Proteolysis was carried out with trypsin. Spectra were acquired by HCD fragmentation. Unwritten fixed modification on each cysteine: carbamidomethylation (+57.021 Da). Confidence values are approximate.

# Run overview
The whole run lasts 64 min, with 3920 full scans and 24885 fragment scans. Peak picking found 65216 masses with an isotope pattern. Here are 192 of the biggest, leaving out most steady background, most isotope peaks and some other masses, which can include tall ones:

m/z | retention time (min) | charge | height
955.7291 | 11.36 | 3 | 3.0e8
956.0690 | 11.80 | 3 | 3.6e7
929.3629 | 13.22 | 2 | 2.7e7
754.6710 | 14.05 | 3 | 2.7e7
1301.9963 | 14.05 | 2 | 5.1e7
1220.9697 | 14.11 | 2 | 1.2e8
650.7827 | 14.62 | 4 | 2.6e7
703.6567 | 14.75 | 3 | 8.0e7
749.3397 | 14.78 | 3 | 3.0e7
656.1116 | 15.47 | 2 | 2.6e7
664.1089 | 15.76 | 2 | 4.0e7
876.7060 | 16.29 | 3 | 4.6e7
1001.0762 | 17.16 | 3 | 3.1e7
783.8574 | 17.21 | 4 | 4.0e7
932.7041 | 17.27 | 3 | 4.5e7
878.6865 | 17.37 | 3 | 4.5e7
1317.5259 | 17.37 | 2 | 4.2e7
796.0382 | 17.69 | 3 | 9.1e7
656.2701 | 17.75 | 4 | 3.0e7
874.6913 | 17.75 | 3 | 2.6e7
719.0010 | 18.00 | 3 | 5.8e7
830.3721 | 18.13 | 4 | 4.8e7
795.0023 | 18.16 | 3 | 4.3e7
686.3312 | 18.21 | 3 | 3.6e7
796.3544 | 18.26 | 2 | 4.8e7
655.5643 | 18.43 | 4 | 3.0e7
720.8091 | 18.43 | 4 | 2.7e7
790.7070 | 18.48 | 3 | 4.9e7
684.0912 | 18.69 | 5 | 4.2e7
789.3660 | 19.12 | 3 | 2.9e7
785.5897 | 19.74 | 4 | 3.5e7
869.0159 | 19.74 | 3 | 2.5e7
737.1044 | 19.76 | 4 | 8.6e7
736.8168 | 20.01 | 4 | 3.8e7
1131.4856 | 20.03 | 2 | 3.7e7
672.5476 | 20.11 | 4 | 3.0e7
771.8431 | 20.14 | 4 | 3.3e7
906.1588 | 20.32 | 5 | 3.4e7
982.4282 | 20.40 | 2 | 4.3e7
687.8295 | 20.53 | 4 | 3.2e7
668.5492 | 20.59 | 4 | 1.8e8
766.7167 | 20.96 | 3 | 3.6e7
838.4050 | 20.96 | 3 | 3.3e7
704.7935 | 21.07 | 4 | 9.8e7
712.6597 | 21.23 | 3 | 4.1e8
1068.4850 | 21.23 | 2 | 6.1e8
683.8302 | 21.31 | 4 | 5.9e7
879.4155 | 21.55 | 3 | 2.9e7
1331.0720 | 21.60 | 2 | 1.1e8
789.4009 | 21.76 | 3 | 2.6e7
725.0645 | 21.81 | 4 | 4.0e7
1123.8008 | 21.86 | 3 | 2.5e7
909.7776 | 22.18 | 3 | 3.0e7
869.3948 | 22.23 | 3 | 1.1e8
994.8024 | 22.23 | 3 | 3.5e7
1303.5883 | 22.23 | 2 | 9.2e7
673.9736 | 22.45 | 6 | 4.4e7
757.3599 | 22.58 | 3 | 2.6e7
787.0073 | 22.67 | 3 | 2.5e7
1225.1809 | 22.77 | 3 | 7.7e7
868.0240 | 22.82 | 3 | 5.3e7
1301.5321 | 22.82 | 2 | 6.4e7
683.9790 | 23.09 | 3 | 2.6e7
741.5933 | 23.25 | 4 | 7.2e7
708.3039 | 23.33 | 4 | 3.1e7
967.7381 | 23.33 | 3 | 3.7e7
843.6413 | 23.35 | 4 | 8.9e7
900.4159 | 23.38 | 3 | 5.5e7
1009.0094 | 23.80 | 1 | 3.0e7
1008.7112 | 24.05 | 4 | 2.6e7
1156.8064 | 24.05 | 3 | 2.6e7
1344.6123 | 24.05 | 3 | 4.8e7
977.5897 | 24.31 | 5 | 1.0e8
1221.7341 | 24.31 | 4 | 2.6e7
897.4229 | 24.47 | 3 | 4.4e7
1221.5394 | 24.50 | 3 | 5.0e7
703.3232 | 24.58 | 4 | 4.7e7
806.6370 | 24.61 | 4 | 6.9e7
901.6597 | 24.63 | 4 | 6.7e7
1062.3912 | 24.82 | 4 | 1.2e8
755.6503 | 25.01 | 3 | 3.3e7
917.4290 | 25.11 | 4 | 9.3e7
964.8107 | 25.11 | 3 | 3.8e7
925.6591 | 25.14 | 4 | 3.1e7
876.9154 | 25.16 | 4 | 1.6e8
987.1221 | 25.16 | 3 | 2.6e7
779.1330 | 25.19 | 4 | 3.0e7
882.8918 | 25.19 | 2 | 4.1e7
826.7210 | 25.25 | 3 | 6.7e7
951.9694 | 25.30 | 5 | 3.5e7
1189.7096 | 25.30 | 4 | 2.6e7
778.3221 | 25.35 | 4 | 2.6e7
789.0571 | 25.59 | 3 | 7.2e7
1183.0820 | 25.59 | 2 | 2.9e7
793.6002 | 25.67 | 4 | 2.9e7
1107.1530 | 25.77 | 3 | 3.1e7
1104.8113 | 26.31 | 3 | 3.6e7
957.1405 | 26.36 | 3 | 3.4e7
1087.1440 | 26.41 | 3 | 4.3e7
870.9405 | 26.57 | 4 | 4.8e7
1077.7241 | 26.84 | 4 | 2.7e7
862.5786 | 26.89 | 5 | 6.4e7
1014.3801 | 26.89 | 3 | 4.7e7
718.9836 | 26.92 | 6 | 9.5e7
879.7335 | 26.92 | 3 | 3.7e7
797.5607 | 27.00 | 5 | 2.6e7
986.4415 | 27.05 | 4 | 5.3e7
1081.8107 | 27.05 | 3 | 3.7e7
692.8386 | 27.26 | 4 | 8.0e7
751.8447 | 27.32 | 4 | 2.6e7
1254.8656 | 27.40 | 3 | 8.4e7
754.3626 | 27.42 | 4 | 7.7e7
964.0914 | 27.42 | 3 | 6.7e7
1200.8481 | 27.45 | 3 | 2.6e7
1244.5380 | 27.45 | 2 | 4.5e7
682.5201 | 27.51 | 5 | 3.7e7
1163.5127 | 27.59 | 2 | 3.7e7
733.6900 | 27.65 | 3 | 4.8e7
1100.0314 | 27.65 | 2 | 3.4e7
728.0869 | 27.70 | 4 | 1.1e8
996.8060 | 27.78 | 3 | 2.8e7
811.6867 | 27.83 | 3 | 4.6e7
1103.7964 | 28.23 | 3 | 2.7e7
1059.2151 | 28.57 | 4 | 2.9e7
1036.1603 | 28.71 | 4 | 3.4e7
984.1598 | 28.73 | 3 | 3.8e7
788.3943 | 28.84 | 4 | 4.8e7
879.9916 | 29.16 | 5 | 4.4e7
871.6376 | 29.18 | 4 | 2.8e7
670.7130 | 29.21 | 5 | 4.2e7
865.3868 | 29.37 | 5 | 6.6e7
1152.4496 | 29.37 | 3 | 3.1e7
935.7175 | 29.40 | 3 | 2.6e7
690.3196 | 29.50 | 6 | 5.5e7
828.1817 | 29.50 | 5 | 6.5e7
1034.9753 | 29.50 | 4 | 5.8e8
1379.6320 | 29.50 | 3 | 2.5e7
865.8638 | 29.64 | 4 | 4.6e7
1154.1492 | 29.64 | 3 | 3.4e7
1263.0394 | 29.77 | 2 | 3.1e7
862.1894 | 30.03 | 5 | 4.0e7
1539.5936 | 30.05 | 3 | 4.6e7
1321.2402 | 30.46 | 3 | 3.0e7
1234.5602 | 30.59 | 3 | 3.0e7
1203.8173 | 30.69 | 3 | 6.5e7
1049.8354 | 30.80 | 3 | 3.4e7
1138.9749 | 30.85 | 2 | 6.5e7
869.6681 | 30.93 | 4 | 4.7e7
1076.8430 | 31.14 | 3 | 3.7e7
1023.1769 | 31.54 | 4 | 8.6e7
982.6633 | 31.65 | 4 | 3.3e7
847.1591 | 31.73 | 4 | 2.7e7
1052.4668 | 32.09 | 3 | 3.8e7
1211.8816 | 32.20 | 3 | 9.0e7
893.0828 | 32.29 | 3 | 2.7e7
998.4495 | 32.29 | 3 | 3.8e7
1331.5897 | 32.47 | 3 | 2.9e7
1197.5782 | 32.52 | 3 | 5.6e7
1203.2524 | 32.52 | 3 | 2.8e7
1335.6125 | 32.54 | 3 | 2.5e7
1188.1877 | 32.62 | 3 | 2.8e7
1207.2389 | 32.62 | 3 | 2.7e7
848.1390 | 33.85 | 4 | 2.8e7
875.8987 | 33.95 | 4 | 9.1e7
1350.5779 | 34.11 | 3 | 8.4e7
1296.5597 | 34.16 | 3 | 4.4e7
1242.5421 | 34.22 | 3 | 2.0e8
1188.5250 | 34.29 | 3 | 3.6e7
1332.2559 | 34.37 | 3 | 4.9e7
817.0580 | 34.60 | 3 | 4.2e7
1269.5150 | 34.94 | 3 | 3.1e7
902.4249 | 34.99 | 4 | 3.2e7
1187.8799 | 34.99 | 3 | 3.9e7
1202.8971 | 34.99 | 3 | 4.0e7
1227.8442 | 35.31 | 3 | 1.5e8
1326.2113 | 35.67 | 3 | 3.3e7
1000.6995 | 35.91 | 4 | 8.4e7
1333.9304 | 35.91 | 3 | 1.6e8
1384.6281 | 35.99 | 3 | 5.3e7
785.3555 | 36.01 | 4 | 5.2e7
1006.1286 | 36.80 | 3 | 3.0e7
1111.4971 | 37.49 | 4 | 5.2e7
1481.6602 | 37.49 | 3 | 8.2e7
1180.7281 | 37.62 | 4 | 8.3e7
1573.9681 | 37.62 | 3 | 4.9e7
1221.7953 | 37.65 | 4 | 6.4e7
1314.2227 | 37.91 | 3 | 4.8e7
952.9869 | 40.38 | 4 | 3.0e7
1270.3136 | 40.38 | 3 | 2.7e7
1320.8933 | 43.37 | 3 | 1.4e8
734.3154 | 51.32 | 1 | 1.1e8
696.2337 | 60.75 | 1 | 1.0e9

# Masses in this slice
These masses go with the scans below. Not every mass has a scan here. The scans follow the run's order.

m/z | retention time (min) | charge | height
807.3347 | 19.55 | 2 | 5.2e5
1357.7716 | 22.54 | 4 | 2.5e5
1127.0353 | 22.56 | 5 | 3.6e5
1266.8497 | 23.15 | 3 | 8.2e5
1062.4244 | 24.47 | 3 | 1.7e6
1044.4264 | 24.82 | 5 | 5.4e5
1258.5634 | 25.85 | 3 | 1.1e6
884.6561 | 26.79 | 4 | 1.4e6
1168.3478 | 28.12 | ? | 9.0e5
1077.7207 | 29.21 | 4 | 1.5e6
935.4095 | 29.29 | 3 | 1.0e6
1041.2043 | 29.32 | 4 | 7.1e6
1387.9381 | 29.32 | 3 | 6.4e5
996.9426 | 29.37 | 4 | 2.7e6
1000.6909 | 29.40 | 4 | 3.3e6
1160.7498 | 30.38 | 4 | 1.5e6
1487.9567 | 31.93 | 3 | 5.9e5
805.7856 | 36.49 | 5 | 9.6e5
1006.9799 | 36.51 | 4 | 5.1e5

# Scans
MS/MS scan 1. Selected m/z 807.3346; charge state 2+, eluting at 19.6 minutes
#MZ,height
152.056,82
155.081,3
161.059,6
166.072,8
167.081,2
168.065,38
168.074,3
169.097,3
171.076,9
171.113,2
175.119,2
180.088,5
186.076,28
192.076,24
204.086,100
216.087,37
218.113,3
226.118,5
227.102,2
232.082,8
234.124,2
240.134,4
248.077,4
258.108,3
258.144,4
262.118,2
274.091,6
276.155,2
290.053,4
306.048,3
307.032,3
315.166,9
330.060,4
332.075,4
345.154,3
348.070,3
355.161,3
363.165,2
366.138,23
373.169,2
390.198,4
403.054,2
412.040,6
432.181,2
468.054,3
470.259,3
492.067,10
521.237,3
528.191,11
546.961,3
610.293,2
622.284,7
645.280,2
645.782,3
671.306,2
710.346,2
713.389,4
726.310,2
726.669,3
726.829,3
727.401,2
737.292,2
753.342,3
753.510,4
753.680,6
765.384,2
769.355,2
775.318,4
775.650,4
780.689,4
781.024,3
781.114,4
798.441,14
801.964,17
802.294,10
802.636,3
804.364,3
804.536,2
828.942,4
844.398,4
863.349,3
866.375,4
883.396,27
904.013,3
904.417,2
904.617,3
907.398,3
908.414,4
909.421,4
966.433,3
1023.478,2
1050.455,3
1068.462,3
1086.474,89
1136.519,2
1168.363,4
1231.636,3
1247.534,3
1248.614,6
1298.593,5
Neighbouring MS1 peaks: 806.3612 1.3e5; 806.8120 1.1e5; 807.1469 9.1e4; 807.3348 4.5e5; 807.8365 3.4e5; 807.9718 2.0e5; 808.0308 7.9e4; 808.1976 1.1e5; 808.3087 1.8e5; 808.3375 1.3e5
Peptide call: NFTMNEK plus an N-glycan near 730 Da; its composition is open
Assignment confidence: probable
Lower-ranked matches: nothing close
Annotated peaks:
HexNAc oxonium 204.086
Y1 1086.474
HexNAc-2H2O oxonium 168.065
HexNAc-H2O oxonium 186.076
Y0 883.396
HexHexNAc oxonium 366.138
Hex2HexNAc oxonium 528.191
y5 622.284
y3 390.198
y2-H2O 258.144
y4 521.237
Y2^2 isotope 645.782
b3-H2O 345.154
y2 276.155
b3 363.165
y6 769.355
a2 234.124
b2 262.118
b6 737.292
y3-NH3 373.169
Y3^2 726.310
Y2^2 645.280

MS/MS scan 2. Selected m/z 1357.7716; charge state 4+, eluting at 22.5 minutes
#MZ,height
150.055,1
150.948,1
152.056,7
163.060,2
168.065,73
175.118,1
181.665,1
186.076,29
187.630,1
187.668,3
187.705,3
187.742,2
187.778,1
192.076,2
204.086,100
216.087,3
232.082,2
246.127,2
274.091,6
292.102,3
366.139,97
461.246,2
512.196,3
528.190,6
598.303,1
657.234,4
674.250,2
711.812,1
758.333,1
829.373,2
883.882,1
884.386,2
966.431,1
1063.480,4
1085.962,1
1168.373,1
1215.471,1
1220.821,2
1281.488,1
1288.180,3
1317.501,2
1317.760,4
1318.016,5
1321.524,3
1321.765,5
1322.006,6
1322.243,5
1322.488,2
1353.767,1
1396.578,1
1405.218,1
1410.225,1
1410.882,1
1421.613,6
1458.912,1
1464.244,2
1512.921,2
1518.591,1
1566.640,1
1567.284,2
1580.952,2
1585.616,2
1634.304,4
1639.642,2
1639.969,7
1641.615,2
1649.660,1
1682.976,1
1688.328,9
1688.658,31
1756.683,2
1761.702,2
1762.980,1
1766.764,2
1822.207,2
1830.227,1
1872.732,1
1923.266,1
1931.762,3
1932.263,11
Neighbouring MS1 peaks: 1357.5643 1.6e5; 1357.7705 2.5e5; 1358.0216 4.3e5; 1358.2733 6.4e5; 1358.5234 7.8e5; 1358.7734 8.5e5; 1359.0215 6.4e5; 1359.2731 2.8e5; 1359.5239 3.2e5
Peptide call: CINGTCYCEEGFTGEDCGKPTCPHACHTQGR carrying about 1769 Da of N-glycan of unsettled composition
Assignment confidence: probable
Lower-ranked matches: nothing close
Annotated peaks:
HexNAc oxonium 204.086
HexHexNAc oxonium 366.139
HexNAc-2H2O oxonium 168.065
HexNAc-H2O oxonium 186.076
Y1^2 isotope 1932.263
Hex2HexNAc oxonium 528.190
y12 1421.613
y9 1063.480
Y1^2 1931.762
HexHexNAcFuc oxonium 512.196
Y1^3 1288.180
b28-H2O^2 1641.615
a2 246.127
y15 1766.764
y7 829.373
y15^2 isotope 884.386
y4 461.246
y15^2 883.882
Y0^2 1830.227
y6 758.333
y1 175.118
y5 598.303
y8 966.431

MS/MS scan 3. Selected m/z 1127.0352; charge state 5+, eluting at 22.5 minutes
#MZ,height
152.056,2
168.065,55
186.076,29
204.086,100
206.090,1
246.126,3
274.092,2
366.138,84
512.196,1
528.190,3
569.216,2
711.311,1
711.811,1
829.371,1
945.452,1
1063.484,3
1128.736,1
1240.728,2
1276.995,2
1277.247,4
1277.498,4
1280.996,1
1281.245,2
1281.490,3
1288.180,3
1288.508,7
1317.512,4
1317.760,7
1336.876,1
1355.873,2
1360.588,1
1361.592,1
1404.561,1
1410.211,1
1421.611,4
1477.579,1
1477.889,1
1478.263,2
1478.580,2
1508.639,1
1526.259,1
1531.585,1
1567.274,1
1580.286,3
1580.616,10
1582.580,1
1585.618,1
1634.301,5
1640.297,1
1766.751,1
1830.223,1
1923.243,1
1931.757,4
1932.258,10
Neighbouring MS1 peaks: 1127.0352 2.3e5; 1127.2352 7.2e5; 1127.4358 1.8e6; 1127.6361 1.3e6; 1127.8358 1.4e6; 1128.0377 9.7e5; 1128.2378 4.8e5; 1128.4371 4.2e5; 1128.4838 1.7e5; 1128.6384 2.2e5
Peptide call: CIN[+1971.7189]GTCYCEEGFTGEDCGKPTCPHACHTQGR
Assignment confidence: probable
Lower-ranked matches: nothing close
Annotated peaks:
HexNAc oxonium 204.086
HexHexNAc oxonium 366.138
HexNAc-2H2O oxonium 168.065
HexNAc-H2O oxonium 186.076
Y1^2 isotope 1932.258
Y1^3 isotope 1288.508
y12 1421.611
Y1^2 1931.757
Hex2HexNAc oxonium 528.190
y9 1063.484
Y1^3 1288.180
a2 246.126
Y2^3 1355.873
y15 1766.751
Y0^2 1830.223
y12^2 isotope 711.811
y7 829.371
y25^2 1477.579
HexHexNAcFuc oxonium 512.196
y12^2 711.311
Y2+Fuc^3 1404.561

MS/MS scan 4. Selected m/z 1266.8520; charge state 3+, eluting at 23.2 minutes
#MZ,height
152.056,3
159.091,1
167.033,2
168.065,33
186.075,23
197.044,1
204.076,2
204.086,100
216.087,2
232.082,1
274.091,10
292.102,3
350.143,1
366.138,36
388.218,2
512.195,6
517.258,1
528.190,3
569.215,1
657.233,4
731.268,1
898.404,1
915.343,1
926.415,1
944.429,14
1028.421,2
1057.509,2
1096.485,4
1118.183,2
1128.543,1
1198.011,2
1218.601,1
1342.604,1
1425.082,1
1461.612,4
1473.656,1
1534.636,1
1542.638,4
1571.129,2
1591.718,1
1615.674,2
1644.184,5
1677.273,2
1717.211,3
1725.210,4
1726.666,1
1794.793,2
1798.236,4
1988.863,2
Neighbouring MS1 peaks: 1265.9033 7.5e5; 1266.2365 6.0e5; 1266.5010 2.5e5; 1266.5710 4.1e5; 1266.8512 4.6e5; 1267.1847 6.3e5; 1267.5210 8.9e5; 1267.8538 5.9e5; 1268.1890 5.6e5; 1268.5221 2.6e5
Peptide call: WNNTGCQALPSQDEGPSK plus an N-glycan near 1810 Da; its composition is open
Assignment confidence: probable
Lower-ranked matches: nothing close
Annotated peaks:
HexNAc oxonium 204.086
HexHexNAc oxonium 366.138
HexNAc-2H2O oxonium 168.065
HexNAc-H2O oxonium 186.075
y9 944.429
HexHexNAcFuc oxonium 512.195
Y1^2 1096.485
Hex2HexNAc oxonium 528.190
y10 1057.509
Y2^2 1198.011
y4 388.218
b9-NH3 1028.421
Y0 1988.863
y11 1128.543
y5 517.258
y14 1473.656
y9-H2O 926.415
b8-NH3 915.343
imm W 159.091

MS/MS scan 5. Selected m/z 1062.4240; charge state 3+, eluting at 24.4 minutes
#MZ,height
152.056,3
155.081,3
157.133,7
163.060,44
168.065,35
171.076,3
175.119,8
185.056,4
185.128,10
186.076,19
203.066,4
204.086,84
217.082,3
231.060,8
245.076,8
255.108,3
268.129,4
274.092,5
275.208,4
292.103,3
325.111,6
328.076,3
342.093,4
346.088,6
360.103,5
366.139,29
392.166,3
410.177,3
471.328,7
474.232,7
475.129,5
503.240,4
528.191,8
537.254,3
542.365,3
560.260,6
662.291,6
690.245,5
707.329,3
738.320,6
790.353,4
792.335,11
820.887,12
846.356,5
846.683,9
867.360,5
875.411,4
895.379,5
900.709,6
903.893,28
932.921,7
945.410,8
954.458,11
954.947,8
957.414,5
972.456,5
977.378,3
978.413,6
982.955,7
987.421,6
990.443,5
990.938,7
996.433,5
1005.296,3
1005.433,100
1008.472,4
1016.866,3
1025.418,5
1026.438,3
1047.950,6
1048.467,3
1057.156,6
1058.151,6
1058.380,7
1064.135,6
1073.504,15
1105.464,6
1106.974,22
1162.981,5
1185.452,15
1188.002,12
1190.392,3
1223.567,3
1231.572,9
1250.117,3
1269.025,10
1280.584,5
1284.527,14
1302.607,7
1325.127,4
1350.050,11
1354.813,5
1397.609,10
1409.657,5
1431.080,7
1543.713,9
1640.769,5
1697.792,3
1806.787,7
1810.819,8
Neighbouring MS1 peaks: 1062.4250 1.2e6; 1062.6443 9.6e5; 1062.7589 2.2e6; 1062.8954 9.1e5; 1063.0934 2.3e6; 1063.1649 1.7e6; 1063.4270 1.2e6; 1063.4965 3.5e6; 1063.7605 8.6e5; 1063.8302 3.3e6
Peptide call: NASHLVCSACFGPCAR with an N-glycan of about 1378 Da, composition not settled
Assignment confidence: probable
Lower-ranked matches: nothing close
Annotated peaks:
Y1^2 1005.433
HexNAc oxonium 204.086
HexNAc-2H2O oxonium 168.065
HexHexNAc oxonium 366.139
Y0^2 903.893
Y2^2 1106.974
HexNAc-H2O oxonium 186.076
y10 1185.452
y11 1284.527
Y3^2 1188.002
Y3^3 792.335
Y5^2 1350.050
Y4^2 1269.025
y12 1397.609
Y4^3 isotope 846.683
Hex2HexNAc oxonium 528.191
y1 175.119
Y0 1806.787
Y2^3 738.320
y5 560.260
y9 1025.418
Y4^3 846.356
y7 867.360
y4 503.240
b3-H2O 255.108
int(GP) 155.081
y6 707.329
b4-H2O 392.166
b4 410.177

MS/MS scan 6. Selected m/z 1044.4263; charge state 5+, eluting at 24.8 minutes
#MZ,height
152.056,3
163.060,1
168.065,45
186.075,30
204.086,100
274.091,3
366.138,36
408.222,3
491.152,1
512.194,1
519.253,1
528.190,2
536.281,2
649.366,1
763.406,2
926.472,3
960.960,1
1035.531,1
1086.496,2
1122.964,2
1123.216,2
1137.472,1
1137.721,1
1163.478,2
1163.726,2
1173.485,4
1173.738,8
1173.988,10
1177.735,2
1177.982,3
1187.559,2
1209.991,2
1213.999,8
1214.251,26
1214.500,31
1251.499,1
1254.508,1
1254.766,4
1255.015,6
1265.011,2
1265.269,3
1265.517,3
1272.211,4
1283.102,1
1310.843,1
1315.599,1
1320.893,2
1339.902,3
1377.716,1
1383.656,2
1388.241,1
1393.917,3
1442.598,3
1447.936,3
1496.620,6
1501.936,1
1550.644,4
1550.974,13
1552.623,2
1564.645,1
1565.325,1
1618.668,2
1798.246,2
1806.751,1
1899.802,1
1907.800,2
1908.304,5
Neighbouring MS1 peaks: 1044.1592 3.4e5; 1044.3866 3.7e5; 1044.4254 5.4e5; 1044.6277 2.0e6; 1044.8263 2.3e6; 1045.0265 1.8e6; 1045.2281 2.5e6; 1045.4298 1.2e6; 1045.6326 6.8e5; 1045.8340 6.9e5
Peptide call: SCQDINECEHRNHTCNLQQTCYNLQGGFK + an N-glycan of composition HexNAc4Hex4Fuc1 (+1606.587 Da) (site open)
Assignment confidence: probable
Lower-ranked matches: nothing close
Annotated peaks:
HexNAc oxonium 204.086
HexNAc-2H2O oxonium 168.065
HexHexNAc oxonium 366.138
HexNAc-H2O oxonium 186.075
b20-NH3^2 1255.015
Y1^2 isotope 1908.304
Y1^3 1272.211
y4 408.222
Y4^3 1447.936
Y2^3 1339.902
Y3^3 1393.917
y8 926.472
Y1+Fuc^3 1320.893
y7 763.406
Y1^2 1907.800
y9 1086.496
y10 1187.559
Hex2HexNAc oxonium 528.190
y5 536.281
b20-H2O^2 1254.508
y6 649.366
HexHexNAcFuc oxonium 512.194
y11 1315.599
y5-NH3 519.253
Y5^3 1501.936
b4 491.152

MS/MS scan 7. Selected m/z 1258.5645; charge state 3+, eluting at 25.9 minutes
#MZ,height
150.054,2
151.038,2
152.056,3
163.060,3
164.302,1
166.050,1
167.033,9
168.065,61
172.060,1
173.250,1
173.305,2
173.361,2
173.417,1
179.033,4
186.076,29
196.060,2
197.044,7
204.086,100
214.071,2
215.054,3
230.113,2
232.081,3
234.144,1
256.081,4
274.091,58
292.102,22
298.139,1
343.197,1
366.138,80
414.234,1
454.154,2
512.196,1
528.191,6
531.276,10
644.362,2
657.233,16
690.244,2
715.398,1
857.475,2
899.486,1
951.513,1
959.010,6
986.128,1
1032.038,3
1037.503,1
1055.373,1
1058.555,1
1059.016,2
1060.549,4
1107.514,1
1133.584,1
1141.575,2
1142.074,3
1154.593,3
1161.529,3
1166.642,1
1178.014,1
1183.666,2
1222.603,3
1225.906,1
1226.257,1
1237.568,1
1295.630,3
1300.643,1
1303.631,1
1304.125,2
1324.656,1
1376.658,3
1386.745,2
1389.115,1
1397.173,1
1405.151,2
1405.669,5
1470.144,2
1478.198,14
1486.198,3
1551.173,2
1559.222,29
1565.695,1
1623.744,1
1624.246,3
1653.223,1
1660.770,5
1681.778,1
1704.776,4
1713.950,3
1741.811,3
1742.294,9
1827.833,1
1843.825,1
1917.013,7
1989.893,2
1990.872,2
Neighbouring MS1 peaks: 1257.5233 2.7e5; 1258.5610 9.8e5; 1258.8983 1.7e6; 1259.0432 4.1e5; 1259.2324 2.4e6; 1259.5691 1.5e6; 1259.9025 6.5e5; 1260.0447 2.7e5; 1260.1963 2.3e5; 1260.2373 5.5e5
Peptide call: TQLAKN[+2059.7349]ETLALPAESK
Assignment confidence: probable
Lower-ranked matches: nothing close
Annotated peaks:
HexNAc oxonium 204.086
HexHexNAc oxonium 366.138
HexNAc-2H2O oxonium 168.065
NeuAc-H2O oxonium 274.091
HexNAc-H2O oxonium 186.076
NeuAc oxonium 292.102
HexHexNAcNeuAc oxonium 657.233
y5 531.276
Y1 1917.013
Hex2HexNAc oxonium 528.191
Y1^2 959.010
Y2^2 1060.549
Y3^2 isotope 1142.074
Y1+Fuc^2 1032.038
y11-H2O 1154.593
Y4^2 1222.603
b2 230.113
y6 644.362
Y5^2 isotope 1304.125
b11 1183.666
Y3^2 1141.575
Y0^2 857.475
b3 343.197
y2 234.144
Y2+Fuc^2 1133.584
HexHexNAcFuc oxonium 512.196
Y5^2 1303.631
y7 715.398
b11-NH3 1166.642
int(PAE) 298.139
b4 414.234

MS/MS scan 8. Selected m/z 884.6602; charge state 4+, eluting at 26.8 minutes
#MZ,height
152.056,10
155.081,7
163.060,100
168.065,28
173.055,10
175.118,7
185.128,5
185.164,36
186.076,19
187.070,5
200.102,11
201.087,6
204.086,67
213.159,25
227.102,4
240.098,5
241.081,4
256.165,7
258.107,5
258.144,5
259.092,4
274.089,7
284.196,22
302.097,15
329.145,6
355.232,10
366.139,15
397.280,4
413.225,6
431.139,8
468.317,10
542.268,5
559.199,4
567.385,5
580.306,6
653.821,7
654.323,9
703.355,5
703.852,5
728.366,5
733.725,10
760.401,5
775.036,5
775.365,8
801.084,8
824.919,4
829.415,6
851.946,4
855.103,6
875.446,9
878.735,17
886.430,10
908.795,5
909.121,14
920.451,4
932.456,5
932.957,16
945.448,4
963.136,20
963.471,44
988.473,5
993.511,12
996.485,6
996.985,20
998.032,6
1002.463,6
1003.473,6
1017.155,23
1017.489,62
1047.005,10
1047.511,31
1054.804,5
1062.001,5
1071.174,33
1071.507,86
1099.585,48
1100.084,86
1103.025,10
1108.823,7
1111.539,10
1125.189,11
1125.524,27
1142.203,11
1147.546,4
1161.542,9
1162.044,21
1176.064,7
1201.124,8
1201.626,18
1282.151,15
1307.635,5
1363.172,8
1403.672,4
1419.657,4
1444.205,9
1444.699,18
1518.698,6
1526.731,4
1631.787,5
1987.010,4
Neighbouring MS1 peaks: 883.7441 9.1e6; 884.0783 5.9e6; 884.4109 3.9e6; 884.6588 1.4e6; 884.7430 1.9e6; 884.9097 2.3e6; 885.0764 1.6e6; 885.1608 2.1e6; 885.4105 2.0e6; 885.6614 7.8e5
Peptide call: LVALAVIDEKN[+1540.5285]TSVEHTR
Assignment confidence: probable
Lower-ranked matches: nothing close
Annotated peaks:
Y1^2 isotope 1100.084
HexNAc oxonium 204.086
Y1^2 1099.585
Y5^3 isotope 963.471
a2 185.164
HexNAc-2H2O oxonium 168.065
b2 213.159
b3 284.196
Y5^3 963.136
HexNAc-H2O oxonium 186.076
Y2^2 isotope 1201.626
Y5^2 isotope 1444.699
HexHexNAc oxonium 366.139
Y3^2 1282.151
Y4^3 909.121
int(VALA) 355.232
b5 468.317
Y5^2 1444.205
Y4^2 1363.172
Y2^2 1201.124
Y2^3 801.084
y1 175.118
int(ALA) 256.165
Y3^3 855.103
y3 413.225
y7 829.415
b6 567.385
y4 542.268
y6 728.366
b4 397.280
b16-NH3^2 851.946

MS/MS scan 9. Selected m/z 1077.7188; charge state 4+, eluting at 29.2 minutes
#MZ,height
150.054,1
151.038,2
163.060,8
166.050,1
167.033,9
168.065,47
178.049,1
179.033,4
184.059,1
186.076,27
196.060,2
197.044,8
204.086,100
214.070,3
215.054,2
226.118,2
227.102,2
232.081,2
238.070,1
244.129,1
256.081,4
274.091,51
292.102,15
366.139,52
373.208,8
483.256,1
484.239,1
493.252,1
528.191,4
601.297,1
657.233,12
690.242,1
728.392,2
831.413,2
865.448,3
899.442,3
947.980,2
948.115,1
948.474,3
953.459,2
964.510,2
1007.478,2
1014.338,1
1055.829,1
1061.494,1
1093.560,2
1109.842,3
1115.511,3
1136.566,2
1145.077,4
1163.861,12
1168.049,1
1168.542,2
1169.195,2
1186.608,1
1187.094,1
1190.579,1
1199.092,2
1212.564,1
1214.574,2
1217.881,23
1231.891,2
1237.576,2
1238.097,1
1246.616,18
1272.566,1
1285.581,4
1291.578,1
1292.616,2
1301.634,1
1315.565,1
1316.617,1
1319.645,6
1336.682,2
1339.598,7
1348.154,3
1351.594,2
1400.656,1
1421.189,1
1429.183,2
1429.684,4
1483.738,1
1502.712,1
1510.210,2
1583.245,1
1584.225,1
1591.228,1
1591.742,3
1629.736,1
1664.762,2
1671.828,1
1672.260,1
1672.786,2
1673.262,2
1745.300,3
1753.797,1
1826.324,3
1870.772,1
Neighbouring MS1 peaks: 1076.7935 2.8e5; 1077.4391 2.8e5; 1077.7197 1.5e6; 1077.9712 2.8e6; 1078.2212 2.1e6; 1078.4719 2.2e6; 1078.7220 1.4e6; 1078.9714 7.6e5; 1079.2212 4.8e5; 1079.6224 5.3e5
Peptide call: IFDKN[+2018.7084]STFGSVEVHNLQPEK
Assignment confidence: probable
Lower-ranked matches: nothing close
Annotated peaks:
HexNAc oxonium 204.086
HexHexNAc oxonium 366.139
NeuAc-H2O oxonium 274.091
HexNAc-2H2O oxonium 168.065
HexNAc-H2O oxonium 186.076
Y1^2 1246.616
NeuAc oxonium 292.102
HexHexNAcNeuAc oxonium 657.233
y3 373.208
y12-NH3 1319.645
Y3^2 isotope 1429.684
Hex2HexNAc oxonium 528.191
Y0^2 1145.077
Y2^2 1348.154
Y5^2 isotope 1591.742
y7 865.448
y17-H2O^2 948.474
Y4^2 1510.210
Y3^2 1429.183
y12 1336.682
y9 1093.560
y6 728.392
int(PE) 227.102
y8 964.510
b8 953.459
Y1^3 831.413
int(QP) 226.118
Y5^2 1591.228
b4-NH3^2 244.129
y15 1671.828
y4-NH3 484.239
Y2+Fuc^2 1421.189
int(HNLQ) 493.252
y13 1483.738
b5-NH3 601.297
y4-H2O 483.256

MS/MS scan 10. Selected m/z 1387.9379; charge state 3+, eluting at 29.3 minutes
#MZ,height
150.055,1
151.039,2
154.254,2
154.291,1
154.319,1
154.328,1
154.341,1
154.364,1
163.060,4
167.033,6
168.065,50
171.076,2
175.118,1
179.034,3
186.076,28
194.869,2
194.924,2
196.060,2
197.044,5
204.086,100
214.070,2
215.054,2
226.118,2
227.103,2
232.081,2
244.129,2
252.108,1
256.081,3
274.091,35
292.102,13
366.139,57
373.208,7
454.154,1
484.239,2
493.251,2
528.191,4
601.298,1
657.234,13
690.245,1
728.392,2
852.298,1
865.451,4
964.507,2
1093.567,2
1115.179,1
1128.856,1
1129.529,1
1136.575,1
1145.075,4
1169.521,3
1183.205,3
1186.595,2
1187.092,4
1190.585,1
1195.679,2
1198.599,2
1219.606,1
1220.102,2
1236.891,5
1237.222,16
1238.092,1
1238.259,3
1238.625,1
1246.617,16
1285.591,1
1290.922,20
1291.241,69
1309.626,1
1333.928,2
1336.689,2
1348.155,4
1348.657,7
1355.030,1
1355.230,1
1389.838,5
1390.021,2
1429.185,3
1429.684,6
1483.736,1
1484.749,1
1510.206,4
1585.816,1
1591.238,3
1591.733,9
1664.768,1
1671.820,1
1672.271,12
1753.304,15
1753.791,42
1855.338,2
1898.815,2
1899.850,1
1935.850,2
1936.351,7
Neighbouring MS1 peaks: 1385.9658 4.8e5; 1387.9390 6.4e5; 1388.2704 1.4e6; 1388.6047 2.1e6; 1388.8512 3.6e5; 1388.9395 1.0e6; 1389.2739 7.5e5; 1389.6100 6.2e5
Peptide call: IFDKN[+1872.6505]STFGSVEVHNLQPEK
Assignment confidence: probable
Lower-ranked matches: nothing close
Annotated peaks:
HexNAc oxonium 204.086
HexHexNAc oxonium 366.139
HexNAc-2H2O oxonium 168.065
NeuAc-H2O oxonium 274.091
HexNAc-H2O oxonium 186.076
Y1^2 1246.617
NeuAc oxonium 292.102
HexHexNAcNeuAc oxonium 657.234
Y5^2 isotope 1591.733
y3 373.208
Y2^2 isotope 1348.657
Y3^2 isotope 1429.684
Y4^2 1510.206
Y0^2 1145.075
y7 865.451
Hex2HexNAc oxonium 528.191
Y2^2 1348.155
Y5^2 1591.238
Y3^2 1429.185
int(PE) 227.103
y12 1336.689
y6 728.392
y4-NH3 484.239
y8 964.507
y9 1093.567
int(HNLQ) 493.251
int(QP) 226.118
b4-NH3^2 244.129
y15 1671.820
b5-NH3 601.298
y13 isotope 1484.749
y13 1483.736
int(HN) 252.108

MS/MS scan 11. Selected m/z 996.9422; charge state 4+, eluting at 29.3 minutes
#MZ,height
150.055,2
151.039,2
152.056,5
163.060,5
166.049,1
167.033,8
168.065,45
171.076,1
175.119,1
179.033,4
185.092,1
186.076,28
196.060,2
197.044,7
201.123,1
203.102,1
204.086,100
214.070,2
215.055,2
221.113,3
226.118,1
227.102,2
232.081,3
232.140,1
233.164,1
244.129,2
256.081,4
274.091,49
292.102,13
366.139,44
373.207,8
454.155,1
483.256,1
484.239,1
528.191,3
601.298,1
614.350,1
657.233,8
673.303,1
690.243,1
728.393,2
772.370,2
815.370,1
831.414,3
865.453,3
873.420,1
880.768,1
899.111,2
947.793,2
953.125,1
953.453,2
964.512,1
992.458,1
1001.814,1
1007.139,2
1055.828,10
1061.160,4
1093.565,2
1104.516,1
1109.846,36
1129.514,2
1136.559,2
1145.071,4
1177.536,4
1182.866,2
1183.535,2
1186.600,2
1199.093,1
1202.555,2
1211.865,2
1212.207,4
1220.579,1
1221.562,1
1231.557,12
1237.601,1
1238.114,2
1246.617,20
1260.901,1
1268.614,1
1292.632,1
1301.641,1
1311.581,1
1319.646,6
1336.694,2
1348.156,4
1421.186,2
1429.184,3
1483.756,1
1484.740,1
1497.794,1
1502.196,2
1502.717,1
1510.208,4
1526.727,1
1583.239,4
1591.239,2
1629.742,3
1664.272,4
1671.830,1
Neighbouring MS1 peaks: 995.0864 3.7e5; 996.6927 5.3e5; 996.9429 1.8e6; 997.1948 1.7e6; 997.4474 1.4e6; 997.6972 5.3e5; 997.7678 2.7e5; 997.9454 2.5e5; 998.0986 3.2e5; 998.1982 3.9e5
Peptide call: IFDKN[+1694.6027]STFGSVEVHNLQPEK as its M+1 isotope
Assignment confidence: probable
Lower-ranked matches: nothing close
Annotated peaks:
HexNAc oxonium 204.086
NeuAc-H2O oxonium 274.091
HexNAc-2H2O oxonium 168.065
HexHexNAc oxonium 366.139
HexNAc-H2O oxonium 186.076
Y1^2 1246.617
NeuAc oxonium 292.102
y3 373.207
HexHexNAcNeuAc oxonium 657.233
y12-NH3 1319.646
Y4^2 1510.208
Y0^2 1145.071
Y2^2 1348.156
Y5^3 1061.160
Hex2HexNAc oxonium 528.191
Y3^2 1429.184
y7 865.453
Y1^3 831.414
Y3^3 isotope 953.453
y12 1336.694
Y4^3 1007.139
Y2+Fuc^2 1421.186
Y2^3 899.111
Y5^2 1591.239
b4-NH3^2 244.129
y9 1093.565
int(PE) 227.102
y6 728.393
Y2+Fuc^3 947.793
y4-NH3 484.239
y5 614.350
y8 964.512
int(QP) 226.118
a2 233.164
y15 1671.830
Y3^3 953.125
y4-H2O 483.256
y13 1483.756
b5-NH3 601.298

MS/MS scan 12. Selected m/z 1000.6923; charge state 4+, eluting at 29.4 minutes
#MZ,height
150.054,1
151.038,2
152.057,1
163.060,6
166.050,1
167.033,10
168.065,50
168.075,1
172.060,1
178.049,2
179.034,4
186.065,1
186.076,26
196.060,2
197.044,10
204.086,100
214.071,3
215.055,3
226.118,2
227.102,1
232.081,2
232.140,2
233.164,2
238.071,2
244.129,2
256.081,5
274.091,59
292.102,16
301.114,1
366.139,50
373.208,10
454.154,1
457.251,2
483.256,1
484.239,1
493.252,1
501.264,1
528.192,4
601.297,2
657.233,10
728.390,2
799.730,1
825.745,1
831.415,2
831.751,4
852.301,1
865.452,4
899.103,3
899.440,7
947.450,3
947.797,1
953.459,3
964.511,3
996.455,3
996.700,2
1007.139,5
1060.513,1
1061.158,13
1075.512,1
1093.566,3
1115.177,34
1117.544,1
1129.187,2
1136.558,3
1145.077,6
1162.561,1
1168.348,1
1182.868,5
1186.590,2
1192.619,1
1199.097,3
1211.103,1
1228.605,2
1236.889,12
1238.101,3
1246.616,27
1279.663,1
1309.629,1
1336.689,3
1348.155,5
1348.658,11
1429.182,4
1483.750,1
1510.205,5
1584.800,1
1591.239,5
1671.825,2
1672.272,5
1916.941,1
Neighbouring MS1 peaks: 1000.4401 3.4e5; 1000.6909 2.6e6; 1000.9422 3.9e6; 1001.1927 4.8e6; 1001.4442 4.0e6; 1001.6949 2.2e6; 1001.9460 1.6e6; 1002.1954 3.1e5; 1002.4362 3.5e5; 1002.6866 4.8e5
Peptide call: IFDKN[+1710.5977]STFGSVEVHNLQPEK
Assignment confidence: probable
Lower-ranked matches: nothing close
Annotated peaks:
HexNAc oxonium 204.086
NeuAc-H2O oxonium 274.091
HexNAc-2H2O oxonium 168.065
HexHexNAc oxonium 366.139
Y1^2 1246.616
HexNAc-H2O oxonium 186.076
NeuAc oxonium 292.102
Y5^3 1061.158
Y2^2 isotope 1348.658
HexHexNAcNeuAc oxonium 657.233
y3 373.208
Y2^3 isotope 899.440
Y0^2 1145.077
Y4^3 1007.139
Y4^2 1510.205
Y5^2 1591.239
Y2^2 1348.155
Y1^3 isotope 831.751
Y3^2 1429.182
y7 865.452
Hex2HexNAc oxonium 528.192
b8 953.459
Y2^3 899.103
y8 964.511
y12 1336.689
y9 1093.566
y6 728.390
Y1^3 831.415
b4-NH3^2 244.129
int(QP) 226.118
y15 1671.825
a2 233.164
b5-NH3 601.297
y14 1584.800
y4-NH3 484.239
int(PE) 227.102
y10 1192.619
y13 1483.750
b17 1916.941
y4 501.264
int(HNLQ) 493.252
y11 1279.663
y4-H2O 483.256

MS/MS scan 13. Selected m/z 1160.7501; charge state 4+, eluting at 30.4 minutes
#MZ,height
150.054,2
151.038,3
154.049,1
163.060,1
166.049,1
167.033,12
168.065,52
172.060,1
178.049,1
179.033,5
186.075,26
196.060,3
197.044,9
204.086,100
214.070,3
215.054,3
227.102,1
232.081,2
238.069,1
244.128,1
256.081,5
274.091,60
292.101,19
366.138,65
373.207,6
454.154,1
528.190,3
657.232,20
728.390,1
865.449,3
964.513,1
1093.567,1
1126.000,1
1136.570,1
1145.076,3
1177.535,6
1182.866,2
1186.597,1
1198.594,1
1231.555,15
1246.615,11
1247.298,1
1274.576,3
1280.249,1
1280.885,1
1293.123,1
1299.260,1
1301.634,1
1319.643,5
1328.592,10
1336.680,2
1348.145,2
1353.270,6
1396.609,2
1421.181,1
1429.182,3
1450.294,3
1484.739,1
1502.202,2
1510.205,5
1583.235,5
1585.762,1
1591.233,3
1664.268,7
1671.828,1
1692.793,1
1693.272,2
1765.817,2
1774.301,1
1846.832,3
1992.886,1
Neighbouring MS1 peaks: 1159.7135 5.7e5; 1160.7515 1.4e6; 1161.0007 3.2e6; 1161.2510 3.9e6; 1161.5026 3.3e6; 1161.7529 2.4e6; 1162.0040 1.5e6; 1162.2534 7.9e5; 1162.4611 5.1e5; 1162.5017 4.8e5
Peptide call: IFDKN[+2350.8304]STFGSVEVHNLQPEK
Assignment confidence: probable
Lower-ranked matches: nothing close
Annotated peaks:
HexNAc oxonium 204.086
HexHexNAc oxonium 366.138
NeuAc-H2O oxonium 274.091
HexNAc-2H2O oxonium 168.065
HexNAc-H2O oxonium 186.075
HexHexNAcNeuAc oxonium 657.232
NeuAc oxonium 292.101
Y1^2 1246.615
y3 373.207
y12-NH3 1319.643
Y4^2 1510.205
Y5^2 1591.233
Hex2HexNAc oxonium 528.190
Y3^2 1429.182
y7 865.449
Y0^2 1145.076
Y2^2 1348.145
y12 1336.680
y6 728.390
int(PE) 227.102
Y2+Fuc^2 1421.181
y15 1671.828
y9 1093.567
y8 964.513
b4-NH3^2 244.128

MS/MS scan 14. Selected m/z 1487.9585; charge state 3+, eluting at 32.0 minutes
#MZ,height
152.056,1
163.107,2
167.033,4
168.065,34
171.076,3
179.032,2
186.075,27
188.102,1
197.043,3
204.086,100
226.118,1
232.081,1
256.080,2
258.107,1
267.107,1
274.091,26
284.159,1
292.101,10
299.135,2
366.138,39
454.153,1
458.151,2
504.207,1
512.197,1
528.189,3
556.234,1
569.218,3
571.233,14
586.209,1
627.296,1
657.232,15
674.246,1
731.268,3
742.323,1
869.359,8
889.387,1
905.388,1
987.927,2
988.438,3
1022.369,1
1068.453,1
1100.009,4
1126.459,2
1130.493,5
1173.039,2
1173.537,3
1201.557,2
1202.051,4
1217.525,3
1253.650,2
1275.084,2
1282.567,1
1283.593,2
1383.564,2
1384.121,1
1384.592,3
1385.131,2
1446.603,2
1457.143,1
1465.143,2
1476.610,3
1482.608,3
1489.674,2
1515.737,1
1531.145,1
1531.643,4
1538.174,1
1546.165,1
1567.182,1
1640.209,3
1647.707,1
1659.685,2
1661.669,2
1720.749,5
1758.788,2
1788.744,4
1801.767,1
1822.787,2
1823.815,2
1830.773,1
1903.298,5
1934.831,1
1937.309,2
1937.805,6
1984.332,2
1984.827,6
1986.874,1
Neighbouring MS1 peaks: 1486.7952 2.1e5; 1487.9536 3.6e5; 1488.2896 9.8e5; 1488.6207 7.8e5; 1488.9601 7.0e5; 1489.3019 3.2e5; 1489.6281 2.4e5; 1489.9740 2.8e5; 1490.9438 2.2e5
Peptide call: none found

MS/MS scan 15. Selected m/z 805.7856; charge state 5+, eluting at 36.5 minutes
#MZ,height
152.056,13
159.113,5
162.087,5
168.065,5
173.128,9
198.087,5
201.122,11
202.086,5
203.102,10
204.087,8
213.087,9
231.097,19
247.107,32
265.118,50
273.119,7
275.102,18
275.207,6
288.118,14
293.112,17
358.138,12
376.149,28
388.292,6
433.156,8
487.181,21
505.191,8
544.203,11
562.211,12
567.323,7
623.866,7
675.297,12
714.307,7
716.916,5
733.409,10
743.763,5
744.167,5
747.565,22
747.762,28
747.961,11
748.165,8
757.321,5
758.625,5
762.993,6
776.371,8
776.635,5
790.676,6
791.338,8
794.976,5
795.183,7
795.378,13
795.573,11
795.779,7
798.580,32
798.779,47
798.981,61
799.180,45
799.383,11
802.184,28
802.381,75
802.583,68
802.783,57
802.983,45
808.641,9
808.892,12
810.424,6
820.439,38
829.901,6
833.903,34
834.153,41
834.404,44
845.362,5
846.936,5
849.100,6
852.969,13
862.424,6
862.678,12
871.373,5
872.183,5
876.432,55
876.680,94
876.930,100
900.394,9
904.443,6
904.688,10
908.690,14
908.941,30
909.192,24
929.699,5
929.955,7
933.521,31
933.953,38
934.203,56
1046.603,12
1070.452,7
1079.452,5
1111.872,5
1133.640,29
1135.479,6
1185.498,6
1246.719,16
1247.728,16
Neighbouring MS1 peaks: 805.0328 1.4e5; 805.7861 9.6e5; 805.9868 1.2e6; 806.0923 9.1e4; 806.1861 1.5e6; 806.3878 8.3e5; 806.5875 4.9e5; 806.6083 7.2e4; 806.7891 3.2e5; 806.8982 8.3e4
Peptide call: EYTEGLTEAKEDDDGDHSSLQSGQSVISLLSSEELKK
Assignment confidence: probable
Lower-ranked matches: nothing close
Annotated peaks:
precursor-NH3^5 802.381
precursor-NH3^5 isotope 802.583
precursor-NH3^5 2nd isotope 802.783
a2 265.118
precursor-NH3^5 3rd isotope 802.983
y7 820.439
y8 933.521
y10 1133.640
b3-H2O 376.149
precursor-H2O^5 802.184
b2-H2O 275.102
b2 293.112
y11 isotope 1247.728
y11 1246.719
int(TEG) 288.118
y16^2 852.969
b5-H2O 562.211
y9 1046.603
b6-H2O 675.297
y6 733.409
b4-H2O 505.191
int(SSEE) 433.156
int(QSG) 273.119
y11^2 623.866
y10^2 567.323
y23^3 810.424
y2 275.207
y3 388.292
y13^2 716.916

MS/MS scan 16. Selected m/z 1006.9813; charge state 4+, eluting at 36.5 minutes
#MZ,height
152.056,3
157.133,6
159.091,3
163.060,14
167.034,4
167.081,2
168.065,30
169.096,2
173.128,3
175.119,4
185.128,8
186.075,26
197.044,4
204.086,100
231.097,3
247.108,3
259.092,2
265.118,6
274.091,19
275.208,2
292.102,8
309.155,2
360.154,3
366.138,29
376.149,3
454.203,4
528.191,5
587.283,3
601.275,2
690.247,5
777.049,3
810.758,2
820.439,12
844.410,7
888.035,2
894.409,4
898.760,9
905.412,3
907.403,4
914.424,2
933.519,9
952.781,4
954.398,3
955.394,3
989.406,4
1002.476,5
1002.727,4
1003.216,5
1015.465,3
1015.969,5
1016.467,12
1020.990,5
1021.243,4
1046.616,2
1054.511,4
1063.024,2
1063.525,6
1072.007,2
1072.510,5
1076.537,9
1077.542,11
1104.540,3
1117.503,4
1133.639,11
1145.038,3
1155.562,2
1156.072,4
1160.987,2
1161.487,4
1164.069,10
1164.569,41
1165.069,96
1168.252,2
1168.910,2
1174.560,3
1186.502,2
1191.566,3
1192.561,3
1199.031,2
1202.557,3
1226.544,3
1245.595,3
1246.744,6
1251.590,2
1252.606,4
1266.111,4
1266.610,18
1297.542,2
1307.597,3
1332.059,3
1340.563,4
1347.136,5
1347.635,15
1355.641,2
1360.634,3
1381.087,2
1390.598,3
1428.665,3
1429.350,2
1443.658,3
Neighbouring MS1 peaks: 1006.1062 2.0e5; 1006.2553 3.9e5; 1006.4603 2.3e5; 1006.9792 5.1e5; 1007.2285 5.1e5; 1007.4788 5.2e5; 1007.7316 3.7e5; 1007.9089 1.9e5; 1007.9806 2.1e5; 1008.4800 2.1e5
Same neutral mass as scan 15, at another charge and at about the same time. Recurring here: scan 15's y2, y7, y8, y9, y10 and y11.
Peptide call: EYTEGLTEAKEDDDGDHSSLQSGQSVISLLSSEELKK
Assignment confidence: probable
Lower-ranked matches: nothing close
Annotated peaks:
y7 820.439
y10 1133.639
y8 933.519
y11 1246.744
a2 265.118
precursor-H2O^4 1002.476
b21^2 isotope 1161.487
precursor-NH3^4 1002.727
b25^2 1340.563
b25-NH3^2 1332.059
b10-H2O 1104.540
b3-H2O 376.149
y27-NH3^2 1443.658
b11 1251.590
y33^3 1168.252
y2 275.208
y9 1046.616
b21^2 1160.987
b26-H2O^2 1381.087

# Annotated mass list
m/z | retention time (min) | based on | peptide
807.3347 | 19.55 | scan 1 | NFTMNEK plus an N-glycan near 730 Da; its composition is open
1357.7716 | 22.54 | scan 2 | CINGTCYCEEGFTGEDCGKPTCPHACHTQGR with an N-glycan of about 1769 Da, composition not settled
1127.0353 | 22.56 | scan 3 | CIN[+1971.7189]GTCYCEEGFTGEDCGKPTCPHACHTQGR
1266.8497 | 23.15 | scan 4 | WNNTGCQALPSQDEGPSK plus an N-glycan near 1810 Da; its composition is open
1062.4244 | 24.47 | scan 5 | NASHLVCSACFGPCAR, glycosylated (about 1378 Da of glycan, composition uncertain)
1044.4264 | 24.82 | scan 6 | SCQDINECEHRNHTCNLQQTCYNLQGGFK plus an N-glycan of composition HexNAc4Hex4Fuc1 (+1606.587 Da), site not determined
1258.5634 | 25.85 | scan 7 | TQLAKN[+2059.7349]ETLALPAESK
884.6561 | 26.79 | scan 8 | LVALAVIDEKN[+1540.5285]TSVEHTR
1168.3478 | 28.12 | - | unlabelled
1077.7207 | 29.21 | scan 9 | IFDKN[+2018.7084]STFGSVEVHNLQPEK
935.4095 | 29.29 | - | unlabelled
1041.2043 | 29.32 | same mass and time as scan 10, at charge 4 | IFDKN[+1872.6505]STFGSVEVHNLQPEK
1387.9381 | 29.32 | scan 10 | IFDKN[+1872.6505]STFGSVEVHNLQPEK
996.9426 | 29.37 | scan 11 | IFDKN[+1694.6027]STFGSVEVHNLQPEK as its M+1 isotope
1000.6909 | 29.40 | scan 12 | IFDKN[+1710.5977]STFGSVEVHNLQPEK
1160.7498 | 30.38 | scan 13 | IFDKN[+2350.8304]STFGSVEVHNLQPEK
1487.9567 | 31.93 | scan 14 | unlabelled
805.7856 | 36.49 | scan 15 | EYTEGLTEAKEDDDGDHSSLQSGQSVISLLSSEELKK
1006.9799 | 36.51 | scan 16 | EYTEGLTEAKEDDDGDHSSLQSGQSVISLLSSEELKK